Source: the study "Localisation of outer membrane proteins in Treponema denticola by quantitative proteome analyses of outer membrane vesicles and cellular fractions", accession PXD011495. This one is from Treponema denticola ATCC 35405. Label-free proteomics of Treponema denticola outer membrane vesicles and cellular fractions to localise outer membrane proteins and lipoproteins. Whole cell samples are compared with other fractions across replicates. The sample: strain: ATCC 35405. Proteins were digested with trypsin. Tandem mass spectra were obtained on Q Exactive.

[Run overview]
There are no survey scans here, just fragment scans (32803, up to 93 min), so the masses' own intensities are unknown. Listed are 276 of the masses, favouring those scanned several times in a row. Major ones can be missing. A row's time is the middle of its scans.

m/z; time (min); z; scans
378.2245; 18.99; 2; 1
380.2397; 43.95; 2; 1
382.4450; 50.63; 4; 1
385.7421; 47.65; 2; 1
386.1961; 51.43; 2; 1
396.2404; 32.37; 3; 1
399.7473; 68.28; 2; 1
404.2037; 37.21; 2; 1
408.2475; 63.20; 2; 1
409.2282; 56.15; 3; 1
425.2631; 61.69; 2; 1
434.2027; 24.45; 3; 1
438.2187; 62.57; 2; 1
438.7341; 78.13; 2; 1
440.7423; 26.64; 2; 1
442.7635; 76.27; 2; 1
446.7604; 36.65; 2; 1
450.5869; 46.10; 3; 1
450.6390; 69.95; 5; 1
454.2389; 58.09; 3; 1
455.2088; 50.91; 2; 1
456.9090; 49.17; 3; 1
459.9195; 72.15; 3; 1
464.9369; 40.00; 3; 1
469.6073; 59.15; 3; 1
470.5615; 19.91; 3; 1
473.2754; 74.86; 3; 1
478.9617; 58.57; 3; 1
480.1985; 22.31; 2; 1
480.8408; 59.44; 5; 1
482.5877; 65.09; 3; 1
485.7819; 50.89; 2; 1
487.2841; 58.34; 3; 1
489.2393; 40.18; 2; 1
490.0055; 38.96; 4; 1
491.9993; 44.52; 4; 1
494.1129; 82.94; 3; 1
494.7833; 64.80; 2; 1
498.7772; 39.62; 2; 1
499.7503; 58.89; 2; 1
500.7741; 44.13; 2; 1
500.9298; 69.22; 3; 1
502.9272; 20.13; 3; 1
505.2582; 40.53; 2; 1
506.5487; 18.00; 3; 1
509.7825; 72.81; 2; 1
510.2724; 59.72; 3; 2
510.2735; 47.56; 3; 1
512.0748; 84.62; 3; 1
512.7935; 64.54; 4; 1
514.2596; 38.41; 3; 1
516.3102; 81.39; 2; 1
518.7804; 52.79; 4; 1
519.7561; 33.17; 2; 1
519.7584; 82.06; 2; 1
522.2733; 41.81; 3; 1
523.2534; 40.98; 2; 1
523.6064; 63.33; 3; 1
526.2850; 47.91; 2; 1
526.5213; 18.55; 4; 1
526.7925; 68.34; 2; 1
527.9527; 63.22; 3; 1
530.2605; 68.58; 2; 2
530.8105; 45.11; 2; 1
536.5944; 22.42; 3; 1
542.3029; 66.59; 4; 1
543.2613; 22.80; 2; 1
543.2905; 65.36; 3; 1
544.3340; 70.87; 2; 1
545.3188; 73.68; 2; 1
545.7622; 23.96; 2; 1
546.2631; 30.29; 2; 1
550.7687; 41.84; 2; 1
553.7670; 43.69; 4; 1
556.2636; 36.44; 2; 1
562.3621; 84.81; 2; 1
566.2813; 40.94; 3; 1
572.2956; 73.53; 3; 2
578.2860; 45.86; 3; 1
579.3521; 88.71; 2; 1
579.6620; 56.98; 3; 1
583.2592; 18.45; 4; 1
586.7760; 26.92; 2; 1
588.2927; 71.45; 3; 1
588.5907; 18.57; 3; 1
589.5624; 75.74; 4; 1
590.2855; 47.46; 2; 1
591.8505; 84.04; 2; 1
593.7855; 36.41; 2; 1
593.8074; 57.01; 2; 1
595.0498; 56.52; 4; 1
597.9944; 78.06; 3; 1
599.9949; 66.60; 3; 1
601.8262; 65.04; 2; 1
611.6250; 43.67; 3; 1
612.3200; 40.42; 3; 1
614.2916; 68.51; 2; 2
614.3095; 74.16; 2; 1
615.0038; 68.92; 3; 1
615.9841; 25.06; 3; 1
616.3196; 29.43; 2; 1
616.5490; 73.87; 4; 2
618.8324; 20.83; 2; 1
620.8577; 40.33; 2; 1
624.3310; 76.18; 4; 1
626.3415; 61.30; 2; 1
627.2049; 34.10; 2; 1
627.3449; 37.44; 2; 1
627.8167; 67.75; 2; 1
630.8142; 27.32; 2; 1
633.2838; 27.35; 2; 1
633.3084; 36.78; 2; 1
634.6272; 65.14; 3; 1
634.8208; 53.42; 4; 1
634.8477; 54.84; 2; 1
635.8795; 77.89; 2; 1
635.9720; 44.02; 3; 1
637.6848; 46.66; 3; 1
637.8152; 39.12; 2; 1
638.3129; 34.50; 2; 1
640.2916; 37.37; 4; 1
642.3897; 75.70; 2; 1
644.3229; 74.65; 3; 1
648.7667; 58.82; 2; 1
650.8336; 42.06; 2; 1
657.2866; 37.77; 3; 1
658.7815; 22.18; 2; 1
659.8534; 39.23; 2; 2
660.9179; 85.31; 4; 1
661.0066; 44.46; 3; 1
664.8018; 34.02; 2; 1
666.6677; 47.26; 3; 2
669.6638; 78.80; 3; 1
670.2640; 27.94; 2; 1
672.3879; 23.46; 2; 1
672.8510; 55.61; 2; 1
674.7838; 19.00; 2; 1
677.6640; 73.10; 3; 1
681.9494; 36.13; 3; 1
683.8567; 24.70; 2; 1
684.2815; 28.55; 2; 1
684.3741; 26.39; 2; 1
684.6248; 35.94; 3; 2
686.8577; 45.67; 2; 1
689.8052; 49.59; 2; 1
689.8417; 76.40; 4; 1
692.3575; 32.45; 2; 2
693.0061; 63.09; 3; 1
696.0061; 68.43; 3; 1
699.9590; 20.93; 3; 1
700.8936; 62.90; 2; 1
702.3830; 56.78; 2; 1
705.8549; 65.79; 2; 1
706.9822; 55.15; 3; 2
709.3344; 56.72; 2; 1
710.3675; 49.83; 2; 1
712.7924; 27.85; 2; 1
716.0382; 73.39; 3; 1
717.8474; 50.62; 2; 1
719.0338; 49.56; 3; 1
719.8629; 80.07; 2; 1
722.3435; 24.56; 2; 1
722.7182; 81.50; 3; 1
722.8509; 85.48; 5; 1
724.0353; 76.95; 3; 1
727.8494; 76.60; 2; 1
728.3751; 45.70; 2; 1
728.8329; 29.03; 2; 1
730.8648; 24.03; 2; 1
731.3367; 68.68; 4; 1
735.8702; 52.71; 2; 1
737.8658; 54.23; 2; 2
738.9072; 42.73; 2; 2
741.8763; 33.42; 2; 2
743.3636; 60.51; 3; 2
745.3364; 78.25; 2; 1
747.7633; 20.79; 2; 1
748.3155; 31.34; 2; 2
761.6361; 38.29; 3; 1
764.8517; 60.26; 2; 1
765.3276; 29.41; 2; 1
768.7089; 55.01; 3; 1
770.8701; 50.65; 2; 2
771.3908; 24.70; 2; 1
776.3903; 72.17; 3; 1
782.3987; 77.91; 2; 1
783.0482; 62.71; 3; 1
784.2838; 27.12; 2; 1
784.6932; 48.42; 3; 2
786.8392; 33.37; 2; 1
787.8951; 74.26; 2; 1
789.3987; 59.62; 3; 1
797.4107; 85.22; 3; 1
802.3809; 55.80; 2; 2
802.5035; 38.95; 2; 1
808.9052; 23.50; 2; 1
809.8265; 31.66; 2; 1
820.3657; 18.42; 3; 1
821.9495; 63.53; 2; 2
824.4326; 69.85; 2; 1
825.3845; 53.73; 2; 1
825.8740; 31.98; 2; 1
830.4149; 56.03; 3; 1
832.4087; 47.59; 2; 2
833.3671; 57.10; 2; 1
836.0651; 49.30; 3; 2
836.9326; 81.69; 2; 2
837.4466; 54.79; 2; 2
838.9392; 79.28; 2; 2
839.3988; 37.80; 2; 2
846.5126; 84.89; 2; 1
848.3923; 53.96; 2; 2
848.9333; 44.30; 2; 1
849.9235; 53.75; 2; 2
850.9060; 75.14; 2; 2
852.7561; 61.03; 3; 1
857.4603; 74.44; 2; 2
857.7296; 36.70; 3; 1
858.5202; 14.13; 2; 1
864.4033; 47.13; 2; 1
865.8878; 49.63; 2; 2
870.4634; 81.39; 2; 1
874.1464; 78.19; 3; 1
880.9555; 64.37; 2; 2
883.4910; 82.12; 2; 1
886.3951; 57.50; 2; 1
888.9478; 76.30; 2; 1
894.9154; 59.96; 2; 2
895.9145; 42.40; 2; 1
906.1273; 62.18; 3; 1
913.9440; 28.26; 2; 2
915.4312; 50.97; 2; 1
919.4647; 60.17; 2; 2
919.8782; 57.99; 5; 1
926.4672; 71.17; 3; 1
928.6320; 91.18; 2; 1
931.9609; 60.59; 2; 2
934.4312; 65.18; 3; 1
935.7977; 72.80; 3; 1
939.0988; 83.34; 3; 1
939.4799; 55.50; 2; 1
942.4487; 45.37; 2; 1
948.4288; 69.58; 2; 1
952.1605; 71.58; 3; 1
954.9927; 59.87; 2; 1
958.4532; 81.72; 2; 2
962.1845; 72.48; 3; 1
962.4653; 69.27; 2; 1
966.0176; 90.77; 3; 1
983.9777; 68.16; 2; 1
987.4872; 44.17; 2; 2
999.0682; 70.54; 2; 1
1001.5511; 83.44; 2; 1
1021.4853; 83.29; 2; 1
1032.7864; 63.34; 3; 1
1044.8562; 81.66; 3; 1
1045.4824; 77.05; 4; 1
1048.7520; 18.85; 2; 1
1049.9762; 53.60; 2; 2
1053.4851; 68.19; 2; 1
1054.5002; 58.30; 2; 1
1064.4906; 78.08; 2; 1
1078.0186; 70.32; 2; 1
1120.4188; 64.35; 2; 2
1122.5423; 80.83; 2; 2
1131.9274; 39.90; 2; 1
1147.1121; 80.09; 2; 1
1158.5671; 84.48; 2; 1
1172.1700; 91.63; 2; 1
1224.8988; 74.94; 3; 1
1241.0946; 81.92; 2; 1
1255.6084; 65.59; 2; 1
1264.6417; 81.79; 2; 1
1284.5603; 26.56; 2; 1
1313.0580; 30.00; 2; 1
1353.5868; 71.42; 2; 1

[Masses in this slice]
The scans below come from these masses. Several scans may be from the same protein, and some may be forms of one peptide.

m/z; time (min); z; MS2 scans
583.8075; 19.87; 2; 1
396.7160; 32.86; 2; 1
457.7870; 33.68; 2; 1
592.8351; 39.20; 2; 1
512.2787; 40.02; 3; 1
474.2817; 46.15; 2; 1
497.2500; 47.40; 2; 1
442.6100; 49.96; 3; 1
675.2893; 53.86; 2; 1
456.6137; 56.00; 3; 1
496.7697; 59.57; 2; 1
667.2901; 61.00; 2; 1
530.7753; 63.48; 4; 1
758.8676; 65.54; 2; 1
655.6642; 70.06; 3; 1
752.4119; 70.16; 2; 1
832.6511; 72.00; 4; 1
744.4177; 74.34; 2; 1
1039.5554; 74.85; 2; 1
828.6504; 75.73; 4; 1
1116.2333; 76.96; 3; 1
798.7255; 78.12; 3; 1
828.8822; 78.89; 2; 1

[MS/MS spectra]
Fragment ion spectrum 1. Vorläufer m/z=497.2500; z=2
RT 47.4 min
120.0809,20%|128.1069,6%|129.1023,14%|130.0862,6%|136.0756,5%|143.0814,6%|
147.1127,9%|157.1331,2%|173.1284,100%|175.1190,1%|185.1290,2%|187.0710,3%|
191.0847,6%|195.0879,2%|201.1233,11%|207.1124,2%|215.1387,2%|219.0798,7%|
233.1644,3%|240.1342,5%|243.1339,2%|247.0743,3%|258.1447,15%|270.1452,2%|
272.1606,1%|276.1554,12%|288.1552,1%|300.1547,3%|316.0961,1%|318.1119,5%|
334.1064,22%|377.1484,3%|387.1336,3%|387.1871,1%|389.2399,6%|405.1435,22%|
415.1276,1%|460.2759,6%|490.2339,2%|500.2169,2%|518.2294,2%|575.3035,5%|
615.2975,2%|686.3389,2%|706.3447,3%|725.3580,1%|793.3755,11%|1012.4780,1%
Possible peptides: {"SLSMDAIEK": 0.99}
Protein: Transketolase (tkt, Q73N48)
Annotated peaks:
ion	m/z
y1-18	129.1023
y1-17	130.0862
y1	147.1127
internal AI-28	157.1331
a2	173.1284
internal AI	185.1290
internal DA	187.0710
internal SM-28	191.0847
b2	201.1233
internal IE-28	215.1387
internal SM	219.0798
internal IE	243.1339
internal MD	247.0743
y2-18	258.1447
b3-18	270.1452
y2	276.1554
b3	288.1552
internal DAI	300.1547
internal SMD-18	316.0961
internal MDA	318.1119
internal SMD	334.1064
y3	389.2399
internal SMDA	405.1435
y4	460.2759
y5	575.3035
y6	706.3447
y7	793.3755

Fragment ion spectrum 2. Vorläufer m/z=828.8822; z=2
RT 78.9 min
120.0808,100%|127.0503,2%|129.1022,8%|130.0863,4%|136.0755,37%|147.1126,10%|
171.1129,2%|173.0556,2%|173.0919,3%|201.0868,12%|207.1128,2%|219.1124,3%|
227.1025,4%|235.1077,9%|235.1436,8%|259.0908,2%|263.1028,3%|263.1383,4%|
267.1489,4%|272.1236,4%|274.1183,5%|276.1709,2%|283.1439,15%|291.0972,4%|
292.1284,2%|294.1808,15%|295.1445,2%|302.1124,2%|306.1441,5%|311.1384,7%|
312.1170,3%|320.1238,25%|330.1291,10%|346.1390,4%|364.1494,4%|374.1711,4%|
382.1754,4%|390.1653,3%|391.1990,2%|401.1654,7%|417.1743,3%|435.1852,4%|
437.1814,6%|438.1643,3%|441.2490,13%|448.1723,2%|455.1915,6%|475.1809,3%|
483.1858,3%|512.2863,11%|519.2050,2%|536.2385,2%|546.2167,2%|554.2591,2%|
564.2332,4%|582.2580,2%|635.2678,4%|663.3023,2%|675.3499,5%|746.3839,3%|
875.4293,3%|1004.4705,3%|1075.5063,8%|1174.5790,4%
Possible peptides: {"GDFYVAEEAYAFFK": 0.99}
Protein: Transketolase (tkt, Q73N48)
Annotated peaks:
ion	m/z
imm. F	120.0808
y1-18	129.1022
y1-17	130.0863
imm. Y	136.0755
y1	147.1126
internal VA	171.1129
b2	173.0556
internal AE-28	173.0919
internal AE	201.0868
internal AY-28	207.1128
internal AF	219.1124
internal AY	235.1077
internal YV-28	235.1436
internal EE	259.0908
internal DF	263.1028
internal YV	263.1383
internal FF-28	267.1489
y2-18	276.1709
internal FY-28	283.1439
a3	292.1284
y2	294.1808
internal FF	295.1445
b3-18	302.1124
internal AYA	306.1441
internal FY	311.1384
internal AEE-18	312.1170
b3	320.1238
internal AEE	330.1291
internal EAY-18	346.1390
internal EAY	364.1494
internal YAF	382.1754
internal AEEA	401.1654
internal EAYA	435.1852
y3	441.2490
a4	455.1915
b4	483.1858
y4	512.2863
a5	554.2591
b5	582.2580
y5	675.3499
y6	746.3839
y7	875.4293
y8	1004.4705
y9	1075.5063
y10	1174.5790

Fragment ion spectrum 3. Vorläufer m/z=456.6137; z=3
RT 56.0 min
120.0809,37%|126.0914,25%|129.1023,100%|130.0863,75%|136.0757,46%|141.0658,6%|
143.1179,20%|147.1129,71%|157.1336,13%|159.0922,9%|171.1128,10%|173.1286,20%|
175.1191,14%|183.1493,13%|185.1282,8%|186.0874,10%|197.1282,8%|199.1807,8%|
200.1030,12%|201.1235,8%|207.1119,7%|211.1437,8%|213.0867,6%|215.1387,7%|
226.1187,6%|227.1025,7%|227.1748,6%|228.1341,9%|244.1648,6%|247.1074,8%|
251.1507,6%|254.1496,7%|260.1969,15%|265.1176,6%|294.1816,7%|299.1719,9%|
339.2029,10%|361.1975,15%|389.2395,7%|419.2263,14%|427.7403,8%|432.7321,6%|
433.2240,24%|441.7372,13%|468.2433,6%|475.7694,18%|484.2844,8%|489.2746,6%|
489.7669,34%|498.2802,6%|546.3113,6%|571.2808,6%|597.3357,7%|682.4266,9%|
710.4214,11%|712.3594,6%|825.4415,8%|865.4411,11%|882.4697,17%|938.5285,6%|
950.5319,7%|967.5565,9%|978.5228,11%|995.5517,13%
Possible peptides: {"[Acetyl]-KDERPTLIILK": 0.45}
Protein: Transketolase (tkt, Q73N48), if the peptide is right
Annotated peaks:
ion	m/z
y1-18	129.1023
y1-17	130.0863
a1	143.1179
y1	147.1129
b1	171.1128
y2	260.1969
b7-18(2+)	432.7321
b7-17(2+)	433.2240
b7(2+)	441.7372
b8-18(2+)	489.2746
b8-17(2+)	489.7669
b8(2+)	498.2802
b9-17(2+)	546.3113
b4	571.2808
b7-17	865.4411
b7	882.4697
a8	967.5565
b8-17	978.5228
b8	995.5517

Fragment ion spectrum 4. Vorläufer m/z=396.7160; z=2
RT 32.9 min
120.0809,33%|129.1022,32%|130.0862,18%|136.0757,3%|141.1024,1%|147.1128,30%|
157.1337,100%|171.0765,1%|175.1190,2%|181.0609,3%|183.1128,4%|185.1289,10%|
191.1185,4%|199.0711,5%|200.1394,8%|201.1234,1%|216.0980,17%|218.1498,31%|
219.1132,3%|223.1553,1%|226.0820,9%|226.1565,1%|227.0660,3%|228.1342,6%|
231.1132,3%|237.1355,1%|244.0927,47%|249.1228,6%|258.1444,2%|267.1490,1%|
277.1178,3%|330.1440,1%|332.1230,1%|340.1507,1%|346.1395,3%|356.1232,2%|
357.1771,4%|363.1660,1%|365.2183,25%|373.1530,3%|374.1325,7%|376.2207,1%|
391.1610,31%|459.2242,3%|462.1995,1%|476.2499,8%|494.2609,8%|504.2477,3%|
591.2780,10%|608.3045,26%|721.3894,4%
Possible peptides: {"ALNEFAK": 0.99}
Protein: Transketolase (tkt, Q73N48)
Annotated peaks:
ion	m/z
imm. F	120.0809
y1-18	129.1022
y1-17	130.0862
y1	147.1128
a2	157.1337
b2	185.1289
internal FA-28	191.1185
y2-18	200.1394
y2-17	201.1234
internal NE-28	216.0980
y2	218.1498
internal FA	219.1132
internal NE-18	226.0820
internal LN	228.1342
internal NE	244.0927
internal EF-28	249.1228
internal EF	277.1178
internal LNE	357.1771
y3	365.2183
internal NEF-18	373.1530
internal NEF	391.1610
internal NEFA	462.1995
y4-18	476.2499
y4	494.2609
internal LNEF	504.2477
y5-17	591.2780
y5	608.3045
y6	721.3894

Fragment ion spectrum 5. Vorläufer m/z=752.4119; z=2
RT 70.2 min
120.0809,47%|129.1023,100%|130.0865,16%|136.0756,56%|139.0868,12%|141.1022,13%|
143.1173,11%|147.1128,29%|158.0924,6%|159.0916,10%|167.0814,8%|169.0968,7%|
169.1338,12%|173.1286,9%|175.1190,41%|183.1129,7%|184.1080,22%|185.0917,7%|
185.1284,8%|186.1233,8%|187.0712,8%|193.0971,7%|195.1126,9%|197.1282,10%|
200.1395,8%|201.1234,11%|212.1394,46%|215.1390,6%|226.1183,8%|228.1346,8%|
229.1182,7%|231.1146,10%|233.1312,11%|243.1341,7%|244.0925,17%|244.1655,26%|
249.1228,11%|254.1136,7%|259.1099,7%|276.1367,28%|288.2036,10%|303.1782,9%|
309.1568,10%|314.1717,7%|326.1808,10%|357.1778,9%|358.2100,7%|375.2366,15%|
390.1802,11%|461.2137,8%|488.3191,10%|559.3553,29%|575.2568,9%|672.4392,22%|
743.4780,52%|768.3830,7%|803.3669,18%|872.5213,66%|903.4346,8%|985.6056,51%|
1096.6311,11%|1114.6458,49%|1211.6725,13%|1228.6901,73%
Possible peptides: {"M[Oxidation]KNELEAIALSIR": 0.99}
Protein: Transketolase (tkt, Q73N48)
Annotated peaks:
ion	m/z
y1-17	158.0924
internal LS-28	173.1286
y1	175.1190
internal LS-18	183.1129
internal AI	185.1284
internal LS	201.1234
b2-64	212.1394
internal EL-28	215.1390
internal EL	243.1341
internal NE	244.0925
b2-17	259.1099
b2	276.1367
y2	288.2036
internal LEA	314.1717
b3-64	326.1808
internal NEL	357.1778
y3-17	358.2100
y3	375.2366
b3	390.1802
y4	488.3191
y5	559.3553
y6	672.4392
y7	743.4780
y8	872.5213
y9	985.6056
y10-18	1096.6311
y10	1114.6458
y11-17	1211.6725
y11	1228.6901

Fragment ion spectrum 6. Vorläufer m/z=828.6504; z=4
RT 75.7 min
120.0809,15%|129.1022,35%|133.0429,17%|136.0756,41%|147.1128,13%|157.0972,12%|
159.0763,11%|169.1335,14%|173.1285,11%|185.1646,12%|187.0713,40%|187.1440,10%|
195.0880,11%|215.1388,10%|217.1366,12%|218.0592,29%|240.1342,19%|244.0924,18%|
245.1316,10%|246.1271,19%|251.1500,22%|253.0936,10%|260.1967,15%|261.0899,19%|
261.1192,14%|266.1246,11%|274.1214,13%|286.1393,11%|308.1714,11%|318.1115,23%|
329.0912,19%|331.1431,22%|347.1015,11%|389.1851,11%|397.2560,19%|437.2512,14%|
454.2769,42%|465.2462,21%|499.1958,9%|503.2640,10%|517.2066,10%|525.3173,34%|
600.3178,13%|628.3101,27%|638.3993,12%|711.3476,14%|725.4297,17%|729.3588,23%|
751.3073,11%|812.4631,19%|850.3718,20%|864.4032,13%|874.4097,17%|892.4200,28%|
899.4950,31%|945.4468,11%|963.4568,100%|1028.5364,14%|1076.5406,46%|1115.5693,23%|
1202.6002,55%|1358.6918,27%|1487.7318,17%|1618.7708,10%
Possible peptides: {"IVDHYTYALVGEGC[Carbamidomethyl]LMEGVSSESSSLAGHLK as its M+2 isotope": 0.99}
Protein: Transketolase (tkt, Q73N48)
Annotated peaks:
ion	m/z
y1-18	129.1022
imm. C(cam)	133.0429
imm. Y	136.0756
y1	147.1128
internal VG	157.0972
internal GE-28	159.0763
a2	185.1646
internal GE	187.0713
internal GH	195.0880
internal LM-28	217.1366
internal GC[Carbamidomethyl]	218.0592
internal GEG	244.0924
internal LM	245.1316
internal C[Carbamidomethyl]L-28	246.1271
internal HL	251.1500
internal DH	253.0936
y2	260.1967
internal ME	261.0899
internal AGH	266.1246
internal C[Carbamidomethyl]L	274.1214
internal VGE	286.1393
internal GHL	308.1714
internal MEG	318.1115
internal EGC[Carbamidomethyl]-18	329.0912
internal GC[Carbamidomethyl]L	331.1431
internal EGC[Carbamidomethyl]	347.1015
y3	397.2560
y4-17	437.2512
y4	454.2769
b4	465.2462
internal DHYT	517.2066
y5	525.3173
a5	600.3178
b5	628.3101
y6	638.3993
b6-18	711.3476
y7	725.4297
b6	729.3588
y8	812.4631
b7-18	874.4097
b7	892.4200
y9	899.4950
b8-18	945.4468
b8	963.4568
y10	1028.5364
b9	1076.5406
y11	1115.5693
y12	1202.6002
y14	1358.6918
y15	1487.7318
y16	1618.7708

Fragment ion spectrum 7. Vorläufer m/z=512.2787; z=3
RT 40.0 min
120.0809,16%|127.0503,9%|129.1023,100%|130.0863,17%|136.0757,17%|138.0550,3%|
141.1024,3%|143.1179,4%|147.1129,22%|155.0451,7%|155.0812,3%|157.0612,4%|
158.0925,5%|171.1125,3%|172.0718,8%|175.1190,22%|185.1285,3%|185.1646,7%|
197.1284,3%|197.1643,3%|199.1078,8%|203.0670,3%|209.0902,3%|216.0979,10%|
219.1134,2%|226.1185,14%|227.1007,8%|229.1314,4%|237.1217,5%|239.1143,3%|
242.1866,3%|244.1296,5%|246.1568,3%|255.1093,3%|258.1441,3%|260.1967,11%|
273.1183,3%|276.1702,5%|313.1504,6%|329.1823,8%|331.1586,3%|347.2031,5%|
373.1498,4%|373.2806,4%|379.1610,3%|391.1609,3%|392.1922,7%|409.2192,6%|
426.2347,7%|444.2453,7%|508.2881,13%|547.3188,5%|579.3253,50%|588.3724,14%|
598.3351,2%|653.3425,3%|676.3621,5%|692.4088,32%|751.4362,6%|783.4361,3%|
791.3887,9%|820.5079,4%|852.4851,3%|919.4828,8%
Possible peptides: {"LPEFKKDESLATR as its M+1 isotope": 0.90}
Protein: Transketolase (tkt, Q73N48)
Annotated peaks:
ion	m/z
imm. F	120.0809
y1-17	158.0925
y1	175.1190
y3	347.2031
y5	547.3188
y11-18(2+)	653.3425
y6	676.3621
y7	791.3887
y8	919.4828

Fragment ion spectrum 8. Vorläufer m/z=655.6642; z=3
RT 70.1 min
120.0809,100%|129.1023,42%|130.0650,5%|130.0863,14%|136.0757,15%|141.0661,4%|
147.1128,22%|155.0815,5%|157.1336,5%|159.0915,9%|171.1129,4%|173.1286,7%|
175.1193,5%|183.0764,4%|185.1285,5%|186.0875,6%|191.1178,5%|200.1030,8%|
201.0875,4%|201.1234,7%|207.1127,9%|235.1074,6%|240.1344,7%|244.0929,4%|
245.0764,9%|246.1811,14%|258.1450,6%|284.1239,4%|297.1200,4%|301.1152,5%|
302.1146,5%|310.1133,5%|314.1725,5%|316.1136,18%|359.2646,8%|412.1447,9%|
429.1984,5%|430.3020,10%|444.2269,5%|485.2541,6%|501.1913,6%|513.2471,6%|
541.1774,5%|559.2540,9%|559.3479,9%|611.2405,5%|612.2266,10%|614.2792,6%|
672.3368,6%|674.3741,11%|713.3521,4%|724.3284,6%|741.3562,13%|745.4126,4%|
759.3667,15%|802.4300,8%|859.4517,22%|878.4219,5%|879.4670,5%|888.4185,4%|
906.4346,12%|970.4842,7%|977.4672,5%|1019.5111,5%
Possible peptides: {"KEWDLSFAQGGADEALVK as its M+1 isotope": 0.99}
Protein: Transketolase (tkt, Q73N48)
Annotated peaks:
ion	m/z
imm. F	120.0809
y1-18	129.1023
y1-17	130.0863
y1	147.1128
internal AL-28	157.1336
imm. W	159.0915
internal LS-28	173.1286
internal EA-18	183.0764
internal AL	185.1285
internal QG	186.0875
internal AQ	200.1030
internal EA	201.0875
internal LS	201.1234
internal SF-28	207.1127
internal SF	235.1074
b2-18	240.1344
internal GAD	244.0929
internal DE	245.0764
y2	246.1811
b2	258.1450
internal GGAD	301.1152
internal WD	302.1146
internal EAL	314.1725
internal ADE	316.1136
y3	359.2646
internal DEAL	429.1984
y4	430.3020
b3	444.2269
y10-18(2+)	485.2541
b4	559.2540
y5	559.3479
b5	672.3368
y6	674.3741
b6-18	741.3562
y7	745.4126
b6	759.3667
y8	802.4300
y9	859.4517
b7-18	888.4185
b7	906.4346
y10-17	970.4842
b8	977.4672

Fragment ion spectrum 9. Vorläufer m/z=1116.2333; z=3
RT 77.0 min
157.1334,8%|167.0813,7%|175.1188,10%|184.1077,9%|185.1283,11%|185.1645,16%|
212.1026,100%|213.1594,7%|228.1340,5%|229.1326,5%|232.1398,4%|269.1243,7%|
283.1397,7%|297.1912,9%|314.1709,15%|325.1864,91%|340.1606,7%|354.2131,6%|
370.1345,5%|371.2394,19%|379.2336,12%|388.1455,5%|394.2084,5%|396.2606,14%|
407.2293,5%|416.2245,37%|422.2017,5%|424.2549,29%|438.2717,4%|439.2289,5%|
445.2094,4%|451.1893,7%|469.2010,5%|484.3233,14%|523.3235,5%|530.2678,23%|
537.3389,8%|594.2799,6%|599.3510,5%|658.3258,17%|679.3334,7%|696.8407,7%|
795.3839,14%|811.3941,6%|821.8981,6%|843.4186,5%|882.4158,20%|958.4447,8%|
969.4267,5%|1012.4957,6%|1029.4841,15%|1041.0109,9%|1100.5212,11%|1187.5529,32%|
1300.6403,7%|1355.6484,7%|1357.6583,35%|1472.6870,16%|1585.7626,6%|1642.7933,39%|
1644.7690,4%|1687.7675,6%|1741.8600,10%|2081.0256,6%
Possible peptides: {"VLPNLVGGSADLEGPNAVGLDGISAFSHQNPSGR as its M+1 isotope": 0.99}
Protein: Transketolase (tkt, Q73N48)
Annotated peaks:
ion	m/z
y1	175.1188
internal PN-28	184.1077
a2	185.1645
internal PN	212.1026
b2	213.1594
internal NL	228.1340
y2	232.1398
internal GPN	269.1243
internal PNA	283.1397
internal LPN	325.1864
internal QNP	340.1606
a4	396.2606
b4-17	407.2293
y4	416.2245
b4	424.2549
internal LPNL	438.2717
internal PNAVG	439.2289
y5	530.2678
b5	537.3389
y11(2+)	594.2799
y6	658.3258
y13(2+)	679.3334
y7	795.3839
y16(2+)	821.8981
y8	882.4158
y20(2+)	1012.4957
y9	1029.4841
y21(2+)	1041.0109
y10	1100.5212
y11	1187.5529
y12	1300.6403
y28(2+)	1355.6484
y13	1357.6583
y14	1472.6870
y15	1585.7626
y16	1642.7933
y17	1741.8600
y21	2081.0256

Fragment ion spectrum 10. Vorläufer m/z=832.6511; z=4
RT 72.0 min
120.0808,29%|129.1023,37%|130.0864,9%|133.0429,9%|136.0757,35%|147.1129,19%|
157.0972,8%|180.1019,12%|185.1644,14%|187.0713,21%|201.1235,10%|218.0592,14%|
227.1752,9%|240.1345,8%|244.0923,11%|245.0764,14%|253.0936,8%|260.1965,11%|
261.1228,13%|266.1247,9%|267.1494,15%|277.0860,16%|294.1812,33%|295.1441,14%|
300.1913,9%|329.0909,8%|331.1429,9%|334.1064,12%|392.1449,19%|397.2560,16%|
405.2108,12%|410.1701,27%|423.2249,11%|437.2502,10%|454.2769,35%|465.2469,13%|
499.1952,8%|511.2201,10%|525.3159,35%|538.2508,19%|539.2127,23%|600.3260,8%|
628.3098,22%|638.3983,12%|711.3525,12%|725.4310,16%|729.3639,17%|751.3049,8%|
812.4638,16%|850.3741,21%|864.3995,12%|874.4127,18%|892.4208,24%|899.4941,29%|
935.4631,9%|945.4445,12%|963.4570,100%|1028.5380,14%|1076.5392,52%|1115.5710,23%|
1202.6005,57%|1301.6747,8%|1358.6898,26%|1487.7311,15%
Possible peptides: {"IVDHYTYALVGEGC[Carbamidomethyl]LM[Oxidation]EGVSSESSSLAGHLK as its M+2 isotope": 0.99}
Protein: Transketolase (tkt, Q73N48)
Annotated peaks:
ion	m/z
y1-18	129.1023
y1-17	130.0864
imm. C(cam)	133.0429
imm. Y	136.0757
y1	147.1129
internal VG	157.0972
a2	185.1644
internal GE	187.0713
internal SL	201.1235
internal GC[Carbamidomethyl]	218.0592
internal GEG	244.0923
internal DH	253.0936
y2	260.1965
internal AGH	266.1247
internal M[Oxidation]E	277.0860
a3	300.1913
internal GC[Carbamidomethyl]L	331.1429
internal M[Oxidation]EG	334.1064
y3	397.2560
y4-17	437.2502
y4	454.2769
b4	465.2469
y5	525.3159
b5	628.3098
y6	638.3983
b6-18	711.3525
y7	725.4310
b6	729.3639
y8	812.4638
b7	892.4208
y9	899.4941
a8	935.4631
b8-18	945.4445
b8	963.4570
y10	1028.5380
b9	1076.5392
y11	1115.5710
y12	1202.6005
y13	1301.6747
y14	1358.6898
y15	1487.7311

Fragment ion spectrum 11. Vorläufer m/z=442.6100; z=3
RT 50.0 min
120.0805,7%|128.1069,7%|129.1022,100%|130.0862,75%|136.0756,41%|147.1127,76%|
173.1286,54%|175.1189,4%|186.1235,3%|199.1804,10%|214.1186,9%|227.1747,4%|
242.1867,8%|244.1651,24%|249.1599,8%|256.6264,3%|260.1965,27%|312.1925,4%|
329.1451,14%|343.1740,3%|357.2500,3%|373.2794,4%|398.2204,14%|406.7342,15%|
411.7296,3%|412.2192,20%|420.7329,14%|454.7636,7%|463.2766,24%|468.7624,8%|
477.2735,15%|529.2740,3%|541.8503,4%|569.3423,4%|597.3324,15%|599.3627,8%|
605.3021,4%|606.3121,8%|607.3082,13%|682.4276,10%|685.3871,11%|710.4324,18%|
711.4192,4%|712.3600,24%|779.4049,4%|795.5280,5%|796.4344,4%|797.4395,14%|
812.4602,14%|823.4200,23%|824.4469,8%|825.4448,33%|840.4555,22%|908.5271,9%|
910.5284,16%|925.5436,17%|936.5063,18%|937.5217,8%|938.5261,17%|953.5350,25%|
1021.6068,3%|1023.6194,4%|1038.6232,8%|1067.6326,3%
Possible peptides: {"KDERPTLIILK": 0.99}
Protein: Transketolase (tkt, Q73N48)
Annotated peaks:
ion	m/z
y1-18	129.1022
y1-17	130.0862
y1	147.1127
y2-18	242.1867
b4-17(2+)	256.6264
y2	260.1965
internal PTL	312.1925
y3	373.2794
b7-18(2+)	411.7296
b7-17(2+)	412.2192
b7(2+)	420.7329
b8-17(2+)	468.7624
b8(2+)	477.2735
b4	529.2740
y9(2+)	541.8503
y10(2+)	599.3627
a7	812.4602
b7	840.4555
a8	925.5436
b8-17	936.5063
b8	953.5350

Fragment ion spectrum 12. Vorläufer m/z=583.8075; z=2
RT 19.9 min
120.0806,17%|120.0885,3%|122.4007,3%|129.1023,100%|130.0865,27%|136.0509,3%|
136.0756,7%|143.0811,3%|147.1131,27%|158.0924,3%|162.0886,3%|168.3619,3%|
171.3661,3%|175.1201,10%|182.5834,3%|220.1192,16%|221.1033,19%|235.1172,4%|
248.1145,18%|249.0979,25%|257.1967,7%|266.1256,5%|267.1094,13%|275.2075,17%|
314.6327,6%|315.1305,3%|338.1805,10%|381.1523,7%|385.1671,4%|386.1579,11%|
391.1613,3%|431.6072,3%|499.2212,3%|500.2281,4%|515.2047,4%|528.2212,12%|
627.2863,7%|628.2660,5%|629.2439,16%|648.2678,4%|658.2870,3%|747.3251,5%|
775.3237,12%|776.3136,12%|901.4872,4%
Possible peptides: no confident match

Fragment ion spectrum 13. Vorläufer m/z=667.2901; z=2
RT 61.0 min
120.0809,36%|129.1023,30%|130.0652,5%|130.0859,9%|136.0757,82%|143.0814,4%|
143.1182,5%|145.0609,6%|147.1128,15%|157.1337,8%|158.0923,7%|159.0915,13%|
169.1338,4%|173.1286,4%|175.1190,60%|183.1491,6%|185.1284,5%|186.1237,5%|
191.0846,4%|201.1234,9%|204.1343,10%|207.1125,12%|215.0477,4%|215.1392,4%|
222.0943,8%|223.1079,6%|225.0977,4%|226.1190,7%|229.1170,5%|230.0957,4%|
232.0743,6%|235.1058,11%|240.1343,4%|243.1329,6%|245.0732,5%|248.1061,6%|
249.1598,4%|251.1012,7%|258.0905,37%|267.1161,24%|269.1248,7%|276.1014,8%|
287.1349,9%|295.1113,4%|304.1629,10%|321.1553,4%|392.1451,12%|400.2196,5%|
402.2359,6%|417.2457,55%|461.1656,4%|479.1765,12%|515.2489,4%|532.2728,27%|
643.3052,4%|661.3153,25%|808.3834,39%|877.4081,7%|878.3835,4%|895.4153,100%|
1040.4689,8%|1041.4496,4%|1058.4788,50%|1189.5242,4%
Possible peptides: {"GSMYSFEDIER": 0.99}
Protein: Transketolase (tkt, Q73N48)
Annotated peaks:
ion	m/z
imm. F	120.0809
imm. Y	136.0757
b2	145.0609
y1-17	158.0923
y1	175.1190
internal DI-28	201.1234
internal SF-28	207.1125
internal IE-28	215.1392
internal YS-28	223.1079
internal DI	229.1170
internal SF	235.1058
internal IE	243.1329
a3	248.1061
internal YS	251.1012
b3-18	258.0905
internal MY-28	267.1161
b3	276.1014
y2-17	287.1349
internal MY	295.1113
y2	304.1629
internal FED	392.1451
y3-17	400.2196
y3	417.2457
internal SFED	479.1765
y4-17	515.2489
y4	532.2728
y5-18	643.3052
y5	661.3153
y6	808.3834
y7-18	877.4081
y7-17	878.3835
y7	895.4153
y8-18	1040.4689
y8-17	1041.4496
y8	1058.4788
y9	1189.5242

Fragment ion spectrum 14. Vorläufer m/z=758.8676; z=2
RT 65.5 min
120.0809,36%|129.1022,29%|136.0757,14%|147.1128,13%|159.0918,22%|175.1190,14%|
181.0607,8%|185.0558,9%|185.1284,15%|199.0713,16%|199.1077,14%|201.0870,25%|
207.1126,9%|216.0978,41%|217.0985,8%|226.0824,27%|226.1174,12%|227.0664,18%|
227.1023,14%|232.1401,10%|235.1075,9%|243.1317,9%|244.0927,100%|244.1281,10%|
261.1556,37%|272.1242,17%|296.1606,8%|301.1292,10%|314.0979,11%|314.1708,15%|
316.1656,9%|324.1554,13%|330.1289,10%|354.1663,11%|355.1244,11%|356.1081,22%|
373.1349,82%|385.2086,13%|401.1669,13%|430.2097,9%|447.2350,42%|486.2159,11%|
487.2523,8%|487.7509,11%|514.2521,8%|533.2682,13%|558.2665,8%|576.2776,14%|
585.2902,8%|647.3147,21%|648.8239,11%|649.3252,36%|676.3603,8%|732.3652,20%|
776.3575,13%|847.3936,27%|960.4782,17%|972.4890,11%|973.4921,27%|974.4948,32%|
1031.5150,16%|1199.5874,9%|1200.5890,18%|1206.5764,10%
Possible peptides: {"NEELALAEAEWNK": 0.99}
Protein: Transketolase (tkt, Q73N48)
Annotated peaks:
ion	m/z
y1-18	129.1022
y1	147.1128
imm. W	159.0918
internal LA	185.1284
internal AE	201.0870
a2	216.0978
a2+i	217.0985
b2-18	226.0824
b2-17	227.0664
internal EL	243.1317
b2	244.0927
y2-17	244.1281
y2	261.1556
internal AEA	272.1242
internal ELA-18	296.1606
internal WN	301.1292
internal ELA	314.1708
internal EAE	330.1289
b3-18	355.1244
b3-17	356.1081
b3	373.1349
internal ALAE	385.2086
internal AEAE	401.1669
y3-17	430.2097
y3	447.2350
b4	486.2159
y4-18	558.2665
y4	576.2776
y5	647.3147
y6	776.3575
y7	847.3936
y8	960.4782
y9	1031.5150

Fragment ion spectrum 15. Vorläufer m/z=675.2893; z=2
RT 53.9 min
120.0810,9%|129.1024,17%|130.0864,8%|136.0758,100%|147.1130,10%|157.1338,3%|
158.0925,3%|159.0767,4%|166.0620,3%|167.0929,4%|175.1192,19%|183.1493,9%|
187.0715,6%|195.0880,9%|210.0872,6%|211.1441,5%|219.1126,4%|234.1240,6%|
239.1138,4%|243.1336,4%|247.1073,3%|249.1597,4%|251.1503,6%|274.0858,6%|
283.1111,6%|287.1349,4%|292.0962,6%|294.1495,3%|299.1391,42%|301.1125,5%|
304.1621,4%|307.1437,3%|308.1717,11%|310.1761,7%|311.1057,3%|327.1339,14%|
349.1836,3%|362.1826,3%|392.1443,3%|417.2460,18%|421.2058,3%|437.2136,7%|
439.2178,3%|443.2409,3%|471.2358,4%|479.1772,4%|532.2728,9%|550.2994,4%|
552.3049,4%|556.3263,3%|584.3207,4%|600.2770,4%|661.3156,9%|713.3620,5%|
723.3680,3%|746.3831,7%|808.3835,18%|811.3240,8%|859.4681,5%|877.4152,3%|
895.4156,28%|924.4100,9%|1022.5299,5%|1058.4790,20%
Against scan 13, this peptide measures about 16.00 Da heavier. Recurring here: that scan's y1, y2, y3, y4, y5, y6, y7 and y8. Moved by the same mass: scan 13's b3 to 292.0962.
Possible peptides: {"GSM[Oxidation]YSFEDIER": 0.99}
Protein: Transketolase (tkt, Q73N48)
Annotated peaks:
ion	m/z
imm. F	120.0810
imm. Y	136.0758
y1-17	158.0925
y1	175.1192
internal IE	243.1336
b3-18	274.0858
internal M[Oxidation]Y-28	283.1111
y2-17	287.1349
b3	292.0962
y2	304.1621
internal M[Oxidation]Y	311.1057
internal FED	392.1443
y3	417.2460
internal SFED	479.1772
y4	532.2728
y5	661.3156
y6	808.3835
y7	895.4156
y8	1058.4790

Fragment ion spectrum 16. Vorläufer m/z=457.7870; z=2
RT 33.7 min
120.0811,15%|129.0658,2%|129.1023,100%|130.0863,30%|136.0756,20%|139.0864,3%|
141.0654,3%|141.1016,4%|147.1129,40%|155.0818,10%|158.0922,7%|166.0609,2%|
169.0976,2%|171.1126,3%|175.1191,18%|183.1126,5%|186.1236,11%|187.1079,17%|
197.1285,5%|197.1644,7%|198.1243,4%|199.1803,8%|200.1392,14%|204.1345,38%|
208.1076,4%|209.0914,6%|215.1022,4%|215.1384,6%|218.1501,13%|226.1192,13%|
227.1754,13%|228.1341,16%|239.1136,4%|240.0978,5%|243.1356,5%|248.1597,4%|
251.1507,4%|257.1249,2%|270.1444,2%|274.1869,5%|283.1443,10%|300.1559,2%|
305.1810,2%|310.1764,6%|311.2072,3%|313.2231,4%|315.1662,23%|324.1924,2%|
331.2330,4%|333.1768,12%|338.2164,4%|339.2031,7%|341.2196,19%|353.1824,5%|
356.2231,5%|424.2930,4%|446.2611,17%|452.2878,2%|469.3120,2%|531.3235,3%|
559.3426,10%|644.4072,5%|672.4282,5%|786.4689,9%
Possible peptides: {"KNLLLEGK": 0.99}
Protein: Transketolase (tkt, Q73N48)
Annotated peaks:
ion	m/z
y1-18	129.1023
y1-17	130.0863
y1	147.1129
y2-18	186.1236
y2-17	187.1079
y2	204.1345
b2-17	226.1192
internal LEG	300.1559
y3-18	315.1662
y3	333.1768
b3-18	338.2164
b3-17	339.2031
internal NLL	341.2196
y4	446.2611
b4-17	452.2878
b4	469.3120
y5	559.3426
y6	672.4282
y7	786.4689

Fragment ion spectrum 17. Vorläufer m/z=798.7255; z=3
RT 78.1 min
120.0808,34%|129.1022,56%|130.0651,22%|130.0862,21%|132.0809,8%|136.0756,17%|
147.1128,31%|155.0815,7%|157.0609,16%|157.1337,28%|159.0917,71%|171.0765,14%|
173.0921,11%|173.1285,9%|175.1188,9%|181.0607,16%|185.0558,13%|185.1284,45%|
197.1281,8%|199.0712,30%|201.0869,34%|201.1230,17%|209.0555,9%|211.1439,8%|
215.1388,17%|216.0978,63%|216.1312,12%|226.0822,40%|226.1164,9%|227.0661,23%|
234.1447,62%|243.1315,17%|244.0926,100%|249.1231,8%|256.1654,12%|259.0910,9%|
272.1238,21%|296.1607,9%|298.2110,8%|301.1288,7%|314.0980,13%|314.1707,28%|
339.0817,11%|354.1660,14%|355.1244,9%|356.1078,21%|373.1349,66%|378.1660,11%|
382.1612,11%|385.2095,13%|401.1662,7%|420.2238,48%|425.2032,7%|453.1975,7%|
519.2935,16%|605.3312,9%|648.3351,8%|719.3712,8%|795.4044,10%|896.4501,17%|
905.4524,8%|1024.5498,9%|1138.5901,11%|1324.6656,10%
Relative to scan 14, the neutral mass is about 877.43 Da heavier. Shared peaks include scan 14's b2, b3 and y1. Moved by the same mass: that scan's y2 to 1138.5901 (y9 here), y3 to 1324.6656 (y10 here).
Possible peptides: {"NEELALAEAEWNKTFEVWSK": 0.99}
Protein: Transketolase (tkt, Q73N48)
Annotated peaks:
ion	m/z
imm. F	120.0808
y1-18	129.1022
y1-17	130.0862
y1	147.1128
internal LA-28	157.1337
imm. W	159.0917
internal AE-28	173.0921
internal LA	185.1284
internal AE	201.0869
internal EL-28	215.1388
a2	216.0978
y2-18	216.1312
b2-18	226.0822
b2-17	227.0661
y2	234.1447
internal EL	243.1315
b2	244.0926
internal TF	249.1231
internal ALA	256.1654
internal EE	259.0910
internal AEA	272.1238
internal ELA-18	296.1607
internal LAL	298.2110
internal WN	301.1288
internal ELA	314.1707
b3-18	355.1244
b3-17	356.1078
b3	373.1349
internal TFE	378.1660
internal ALAE	385.2095
internal AEAE	401.1662
y3	420.2238
y4	519.2935
y5	648.3351
y6	795.4044
y7	896.4501
y8	1024.5498
y9	1138.5901
y10	1324.6656

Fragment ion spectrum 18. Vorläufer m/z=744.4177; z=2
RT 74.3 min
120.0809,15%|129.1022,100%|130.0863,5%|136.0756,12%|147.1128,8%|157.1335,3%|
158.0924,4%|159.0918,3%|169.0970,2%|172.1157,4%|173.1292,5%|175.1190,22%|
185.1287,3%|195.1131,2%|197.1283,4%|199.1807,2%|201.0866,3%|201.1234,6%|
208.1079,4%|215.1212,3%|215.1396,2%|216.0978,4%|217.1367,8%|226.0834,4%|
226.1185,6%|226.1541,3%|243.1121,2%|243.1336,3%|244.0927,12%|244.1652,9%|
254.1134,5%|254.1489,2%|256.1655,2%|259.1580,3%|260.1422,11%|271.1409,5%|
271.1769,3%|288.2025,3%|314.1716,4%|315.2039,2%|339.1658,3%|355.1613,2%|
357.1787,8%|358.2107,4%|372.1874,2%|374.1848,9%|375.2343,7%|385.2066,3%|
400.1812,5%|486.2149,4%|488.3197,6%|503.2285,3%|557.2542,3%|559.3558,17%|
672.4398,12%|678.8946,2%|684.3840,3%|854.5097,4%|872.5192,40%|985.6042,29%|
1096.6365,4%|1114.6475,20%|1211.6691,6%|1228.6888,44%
Relative to scan 5, this peptide measures about 15.99 Da lighter. The peaks in common include scan 5's y3, y4, y5, y6, y8, y9, y10 and y11. Shifted by that mass: scan 5's b2 to 260.1422, b3 to 374.1848.
Possible peptides: {"MKNELEAIALSIR": 0.99}
Protein: Transketolase (tkt, Q73N48)
Annotated peaks:
ion	m/z
internal AI-28	157.1335
y1-17	158.0924
internal LS-28	173.1292
y1	175.1190
internal AI	185.1287
internal EA	201.0866
internal LS	201.1234
internal EL-28	215.1396
internal NE-28	216.0978
internal NE-18	226.0834
internal EL	243.1336
internal NE	244.0927
internal AIA	256.1655
b2	260.1422
y2-17	271.1769
y2	288.2025
internal LEA	314.1716
internal NEL-18	339.1658
internal NEL	357.1787
y3-17	358.2107
internal KNE	372.1874
b3	374.1848
y3	375.2343
internal EAIA	385.2066
y4	488.3197
b4	503.2285
y5	559.3558
y6	672.4398
y12(2+)	678.8946
y8-18	854.5097
y8	872.5192
y9	985.6042
y10-18	1096.6365
y10	1114.6475
y11-17	1211.6691
y11	1228.6888

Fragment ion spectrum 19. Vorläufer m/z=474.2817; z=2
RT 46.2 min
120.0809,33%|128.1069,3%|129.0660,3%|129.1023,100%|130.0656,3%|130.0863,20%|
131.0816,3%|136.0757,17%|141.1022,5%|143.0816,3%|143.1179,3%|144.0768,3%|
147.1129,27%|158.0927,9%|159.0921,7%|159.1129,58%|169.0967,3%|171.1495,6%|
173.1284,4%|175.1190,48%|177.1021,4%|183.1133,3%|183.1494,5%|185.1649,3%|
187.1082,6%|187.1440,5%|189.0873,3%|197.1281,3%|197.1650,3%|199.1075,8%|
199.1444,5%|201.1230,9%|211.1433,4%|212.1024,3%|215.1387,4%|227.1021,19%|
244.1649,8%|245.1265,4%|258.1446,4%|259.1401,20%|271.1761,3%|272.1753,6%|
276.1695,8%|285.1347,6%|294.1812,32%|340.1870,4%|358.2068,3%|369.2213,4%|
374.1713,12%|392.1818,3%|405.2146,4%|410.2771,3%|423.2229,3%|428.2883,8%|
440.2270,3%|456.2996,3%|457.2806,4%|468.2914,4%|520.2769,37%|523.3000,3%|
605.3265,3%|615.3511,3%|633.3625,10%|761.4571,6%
Possible peptides: {"SVKLPEFK": 0.99}
Protein: Transketolase (tkt, Q73N48)
Annotated peaks:
ion	m/z
imm. F	120.0809
y1-18	129.1023
y1-17	130.0863
y1	147.1129
a2	159.1129
b2-18	169.0967
b2	187.1082
y2-18	276.1695
y2	294.1812
internal LPE	340.1870
internal PEF	374.1713
y3-18	405.2146
b4-18	410.2771
y3	423.2229
b4	428.2883
y4	520.2769
y5-18	615.3511
y5	633.3625
y6	761.4571

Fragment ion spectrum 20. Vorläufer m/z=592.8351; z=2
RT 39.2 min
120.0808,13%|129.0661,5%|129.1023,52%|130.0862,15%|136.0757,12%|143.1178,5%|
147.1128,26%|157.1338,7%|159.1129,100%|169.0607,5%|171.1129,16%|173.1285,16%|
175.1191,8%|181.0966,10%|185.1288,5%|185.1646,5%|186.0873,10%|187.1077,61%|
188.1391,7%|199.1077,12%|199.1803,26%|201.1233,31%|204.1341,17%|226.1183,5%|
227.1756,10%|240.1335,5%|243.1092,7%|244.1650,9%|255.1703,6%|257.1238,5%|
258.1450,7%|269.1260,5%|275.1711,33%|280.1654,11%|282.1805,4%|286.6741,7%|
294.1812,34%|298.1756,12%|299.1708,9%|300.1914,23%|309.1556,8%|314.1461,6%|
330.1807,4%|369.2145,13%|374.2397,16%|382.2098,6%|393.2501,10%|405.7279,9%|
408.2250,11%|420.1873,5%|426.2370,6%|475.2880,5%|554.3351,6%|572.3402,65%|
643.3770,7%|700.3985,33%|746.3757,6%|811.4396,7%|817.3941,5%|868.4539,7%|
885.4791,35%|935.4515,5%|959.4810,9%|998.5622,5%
Possible peptides: {"SVIGQGAPTVAGK": 0.99}
Protein: Transketolase (tkt, Q73N48)
Annotated peaks:
ion	m/z
internal GA	129.0661
y1-18	129.1023
y1-17	130.0862
internal IG-28	143.1178
y1	147.1128
a2	159.1129
internal IG	171.1129
internal TV-28	173.1285
internal PT-18	181.0966
internal GQ	186.0873
b2	187.1077
internal PT	199.1077
internal TV	201.1233
y2	204.1341
internal GAP	226.1183
internal GQG	243.1092
internal QGA	257.1238
y3-17	258.1450
y3	275.1711
internal PTV-18	280.1654
b3-18	282.1805
y6(2+)	286.6741
internal PTV	298.1756
internal IGQ	299.1708
b3	300.1914
internal GQGA	314.1461
internal APTV	369.2145
y4	374.2397
y9-18(2+)	405.7279
internal PTVAG	426.2370
y5	475.2880
y6-18	554.3351
y6	572.3402
y7	643.3770
y8	700.3985
y10-17	868.4539
y10	885.4791
y11	998.5622

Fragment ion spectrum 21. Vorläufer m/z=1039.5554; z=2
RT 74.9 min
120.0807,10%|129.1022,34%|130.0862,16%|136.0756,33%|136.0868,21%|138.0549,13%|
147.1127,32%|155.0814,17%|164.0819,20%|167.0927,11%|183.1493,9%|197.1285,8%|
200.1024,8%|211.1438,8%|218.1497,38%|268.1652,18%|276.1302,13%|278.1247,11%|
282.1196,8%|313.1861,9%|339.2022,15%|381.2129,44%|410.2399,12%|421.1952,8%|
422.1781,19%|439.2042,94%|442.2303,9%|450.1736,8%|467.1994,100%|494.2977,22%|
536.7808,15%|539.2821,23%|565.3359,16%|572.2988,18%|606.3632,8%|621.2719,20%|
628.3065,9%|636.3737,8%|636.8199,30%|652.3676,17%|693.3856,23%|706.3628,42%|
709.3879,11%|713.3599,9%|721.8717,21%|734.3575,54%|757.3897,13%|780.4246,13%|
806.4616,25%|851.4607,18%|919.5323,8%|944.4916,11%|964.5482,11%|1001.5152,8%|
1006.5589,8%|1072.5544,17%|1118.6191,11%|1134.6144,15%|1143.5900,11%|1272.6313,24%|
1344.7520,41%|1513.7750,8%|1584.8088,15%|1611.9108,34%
Possible peptides: {"ANSGHPGLPLGAAELGAALYAK": 0.99}
Protein: Transketolase (tkt, Q73N48)
Annotated peaks:
ion	m/z
y1-18	129.1022
y1-17	130.0862
imm. Y	136.0756
y1	147.1127
internal PG	155.0814
internal LP-28	183.1493
internal GAA	200.1024
internal LP	211.1438
y2	218.1497
internal PGL	268.1652
internal SGH	282.1196
internal LGAA	313.1861
internal PLGA	339.2022
y3	381.2129
internal PLGAA	410.2399
a5	439.2042
b5-17	450.1736
b5	467.1994
y4	494.2977
b12(2+)	536.7808
internal PLGAAE	539.2821
y5	565.3359
b13(2+)	572.2988
b7	621.2719
b14-17(2+)	628.3065
y6	636.3737
b14(2+)	636.8199
y7	693.3856
a8	706.3628
b16-17(2+)	713.3599
b16(2+)	721.8717
b8	734.3575
b17(2+)	757.3897
b10	944.4916
b11	1001.5152
y10	1006.5589
b12	1072.5544
y12	1134.6144
b13	1143.5900
b14	1272.6313
y14	1344.7520
b17	1513.7750
b18	1584.8088
y17	1611.9108

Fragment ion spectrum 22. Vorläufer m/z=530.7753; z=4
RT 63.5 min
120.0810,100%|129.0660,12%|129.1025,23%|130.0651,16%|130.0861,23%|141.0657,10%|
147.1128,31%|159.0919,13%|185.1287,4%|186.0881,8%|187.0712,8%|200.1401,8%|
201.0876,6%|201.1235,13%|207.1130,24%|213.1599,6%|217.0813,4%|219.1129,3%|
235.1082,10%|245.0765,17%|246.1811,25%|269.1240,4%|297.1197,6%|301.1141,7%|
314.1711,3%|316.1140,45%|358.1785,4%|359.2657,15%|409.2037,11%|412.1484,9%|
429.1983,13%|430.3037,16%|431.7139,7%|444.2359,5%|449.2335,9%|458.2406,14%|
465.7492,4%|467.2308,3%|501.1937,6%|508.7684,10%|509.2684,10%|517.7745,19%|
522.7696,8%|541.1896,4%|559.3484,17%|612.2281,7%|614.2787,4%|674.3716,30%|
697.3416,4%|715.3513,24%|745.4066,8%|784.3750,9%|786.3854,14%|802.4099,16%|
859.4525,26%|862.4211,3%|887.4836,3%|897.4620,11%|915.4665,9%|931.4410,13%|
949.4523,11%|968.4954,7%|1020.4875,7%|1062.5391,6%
Possible peptides: {"RKEWDLSFAQGGADEALVK": 0.99}
Protein: Transketolase (tkt, Q73N48)
Annotated peaks:
ion	m/z
imm. F	120.0810
internal GA	129.0660
y1-18	129.1025
y1-17	130.0861
y1	147.1128
imm. W	159.0919
internal AL	185.1287
internal QG	186.0881
internal AD	187.0712
internal EA	201.0876
internal LS	201.1235
internal SF-28	207.1130
internal LV	213.1599
internal DE-28	217.0813
internal FA	219.1129
internal SF	235.1082
internal DE	245.0765
y2	246.1811
internal GGAD	301.1141
internal EAL	314.1711
internal ADE	316.1140
b5(2+)	358.1785
y3	359.2657
internal DEAL	429.1983
y4	430.3037
b7-18(2+)	449.2335
b7(2+)	458.2406
b8-18(2+)	522.7696
y5	559.3484
y6	674.3716
b5-18	697.3416
b5	715.3513
y7	745.4066
y9	859.4525
b7-18	897.4620
b7	915.4665
b8	1062.5391

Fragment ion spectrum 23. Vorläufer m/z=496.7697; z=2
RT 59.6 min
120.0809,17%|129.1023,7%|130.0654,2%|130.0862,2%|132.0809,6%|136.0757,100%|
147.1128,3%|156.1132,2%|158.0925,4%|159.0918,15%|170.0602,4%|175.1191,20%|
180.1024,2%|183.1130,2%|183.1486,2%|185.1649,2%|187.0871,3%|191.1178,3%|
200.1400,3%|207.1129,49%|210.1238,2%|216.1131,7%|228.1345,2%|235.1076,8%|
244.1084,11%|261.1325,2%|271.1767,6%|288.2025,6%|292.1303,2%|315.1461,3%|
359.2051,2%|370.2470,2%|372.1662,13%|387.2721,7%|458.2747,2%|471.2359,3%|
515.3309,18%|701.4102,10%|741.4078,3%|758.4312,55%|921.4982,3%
Possible peptides: {"AYGWQVLR": 0.99}
Protein: Transketolase (tkt, Q73N48)
Annotated peaks:
ion	m/z
imm. Y	136.0757
y1-17	158.0925
imm. W	159.0918
y1	175.1191
internal QV-28	200.1400
a2	207.1129
internal GW-28	216.1131
internal QV	228.1345
b2	235.1076
internal GW	244.1084
y2-17	271.1767
y2	288.2025
b3	292.1303
internal WQ	315.1461
y3-17	370.2470
internal GWQ	372.1662
y3	387.2721
internal GWQV	471.2359
y4	515.3309
y5	701.4102
y6-17	741.4078
y6	758.4312
y7	921.4982

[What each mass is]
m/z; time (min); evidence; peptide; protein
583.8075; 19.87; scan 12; unknown; -
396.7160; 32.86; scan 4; ALNEFAK; tkt
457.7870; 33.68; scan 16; KNLLLEGK; tkt
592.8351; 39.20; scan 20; SVIGQGAPTVAGK; tkt
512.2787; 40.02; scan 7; LPEFKKDESLATR as its M+1 isotope; tkt
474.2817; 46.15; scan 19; SVKLPEFK; tkt
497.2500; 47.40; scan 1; SLSMDAIEK; tkt
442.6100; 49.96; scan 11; KDERPTLIILK; tkt
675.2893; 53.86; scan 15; GSM[Oxidation]YSFEDIER; tkt
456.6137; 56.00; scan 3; [Acetyl]-KDERPTLIILK (only a guess); tkt, if the peptide is right
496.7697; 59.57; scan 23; AYGWQVLR; tkt
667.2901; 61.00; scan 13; GSMYSFEDIER; tkt
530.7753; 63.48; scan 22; RKEWDLSFAQGGADEALVK; tkt
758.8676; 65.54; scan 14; NEELALAEAEWNK; tkt
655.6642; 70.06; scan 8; KEWDLSFAQGGADEALVK as its M+1 isotope; tkt
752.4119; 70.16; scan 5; M[Oxidation]KNELEAIALSIR; tkt
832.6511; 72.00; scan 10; IVDHYTYALVGEGC[Carbamidomethyl]LM[Oxidation]EGVSSESSSLAGHLK as its M+2 isotope; tkt
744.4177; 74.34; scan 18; MKNELEAIALSIR; tkt
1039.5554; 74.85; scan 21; ANSGHPGLPLGAAELGAALYAK; tkt
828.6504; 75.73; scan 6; IVDHYTYALVGEGC[Carbamidomethyl]LMEGVSSESSSLAGHLK as its M+2 isotope; tkt
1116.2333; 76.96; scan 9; VLPNLVGGSADLEGPNAVGLDGISAFSHQNPSGR as its M+1 isotope; tkt
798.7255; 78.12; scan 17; NEELALAEAEWNKTFEVWSK; tkt
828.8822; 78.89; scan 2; GDFYVAEEAYAFFK; tkt

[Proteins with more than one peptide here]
- Scans 1, 2, 4, 5, 6, 7, 8, 9, 10, 11, 13, 14, 15, 16, 17, 18, 19, 20, 21, 22 and 23: 18 peptides of Transketolase (tkt, Q73N48). These scans cover residues 1-44, 145-175, 208-226, 233-256, 274-295, 298-317, 323-357 and 363-403 of its 675 residues. Scan 3 may belong here too.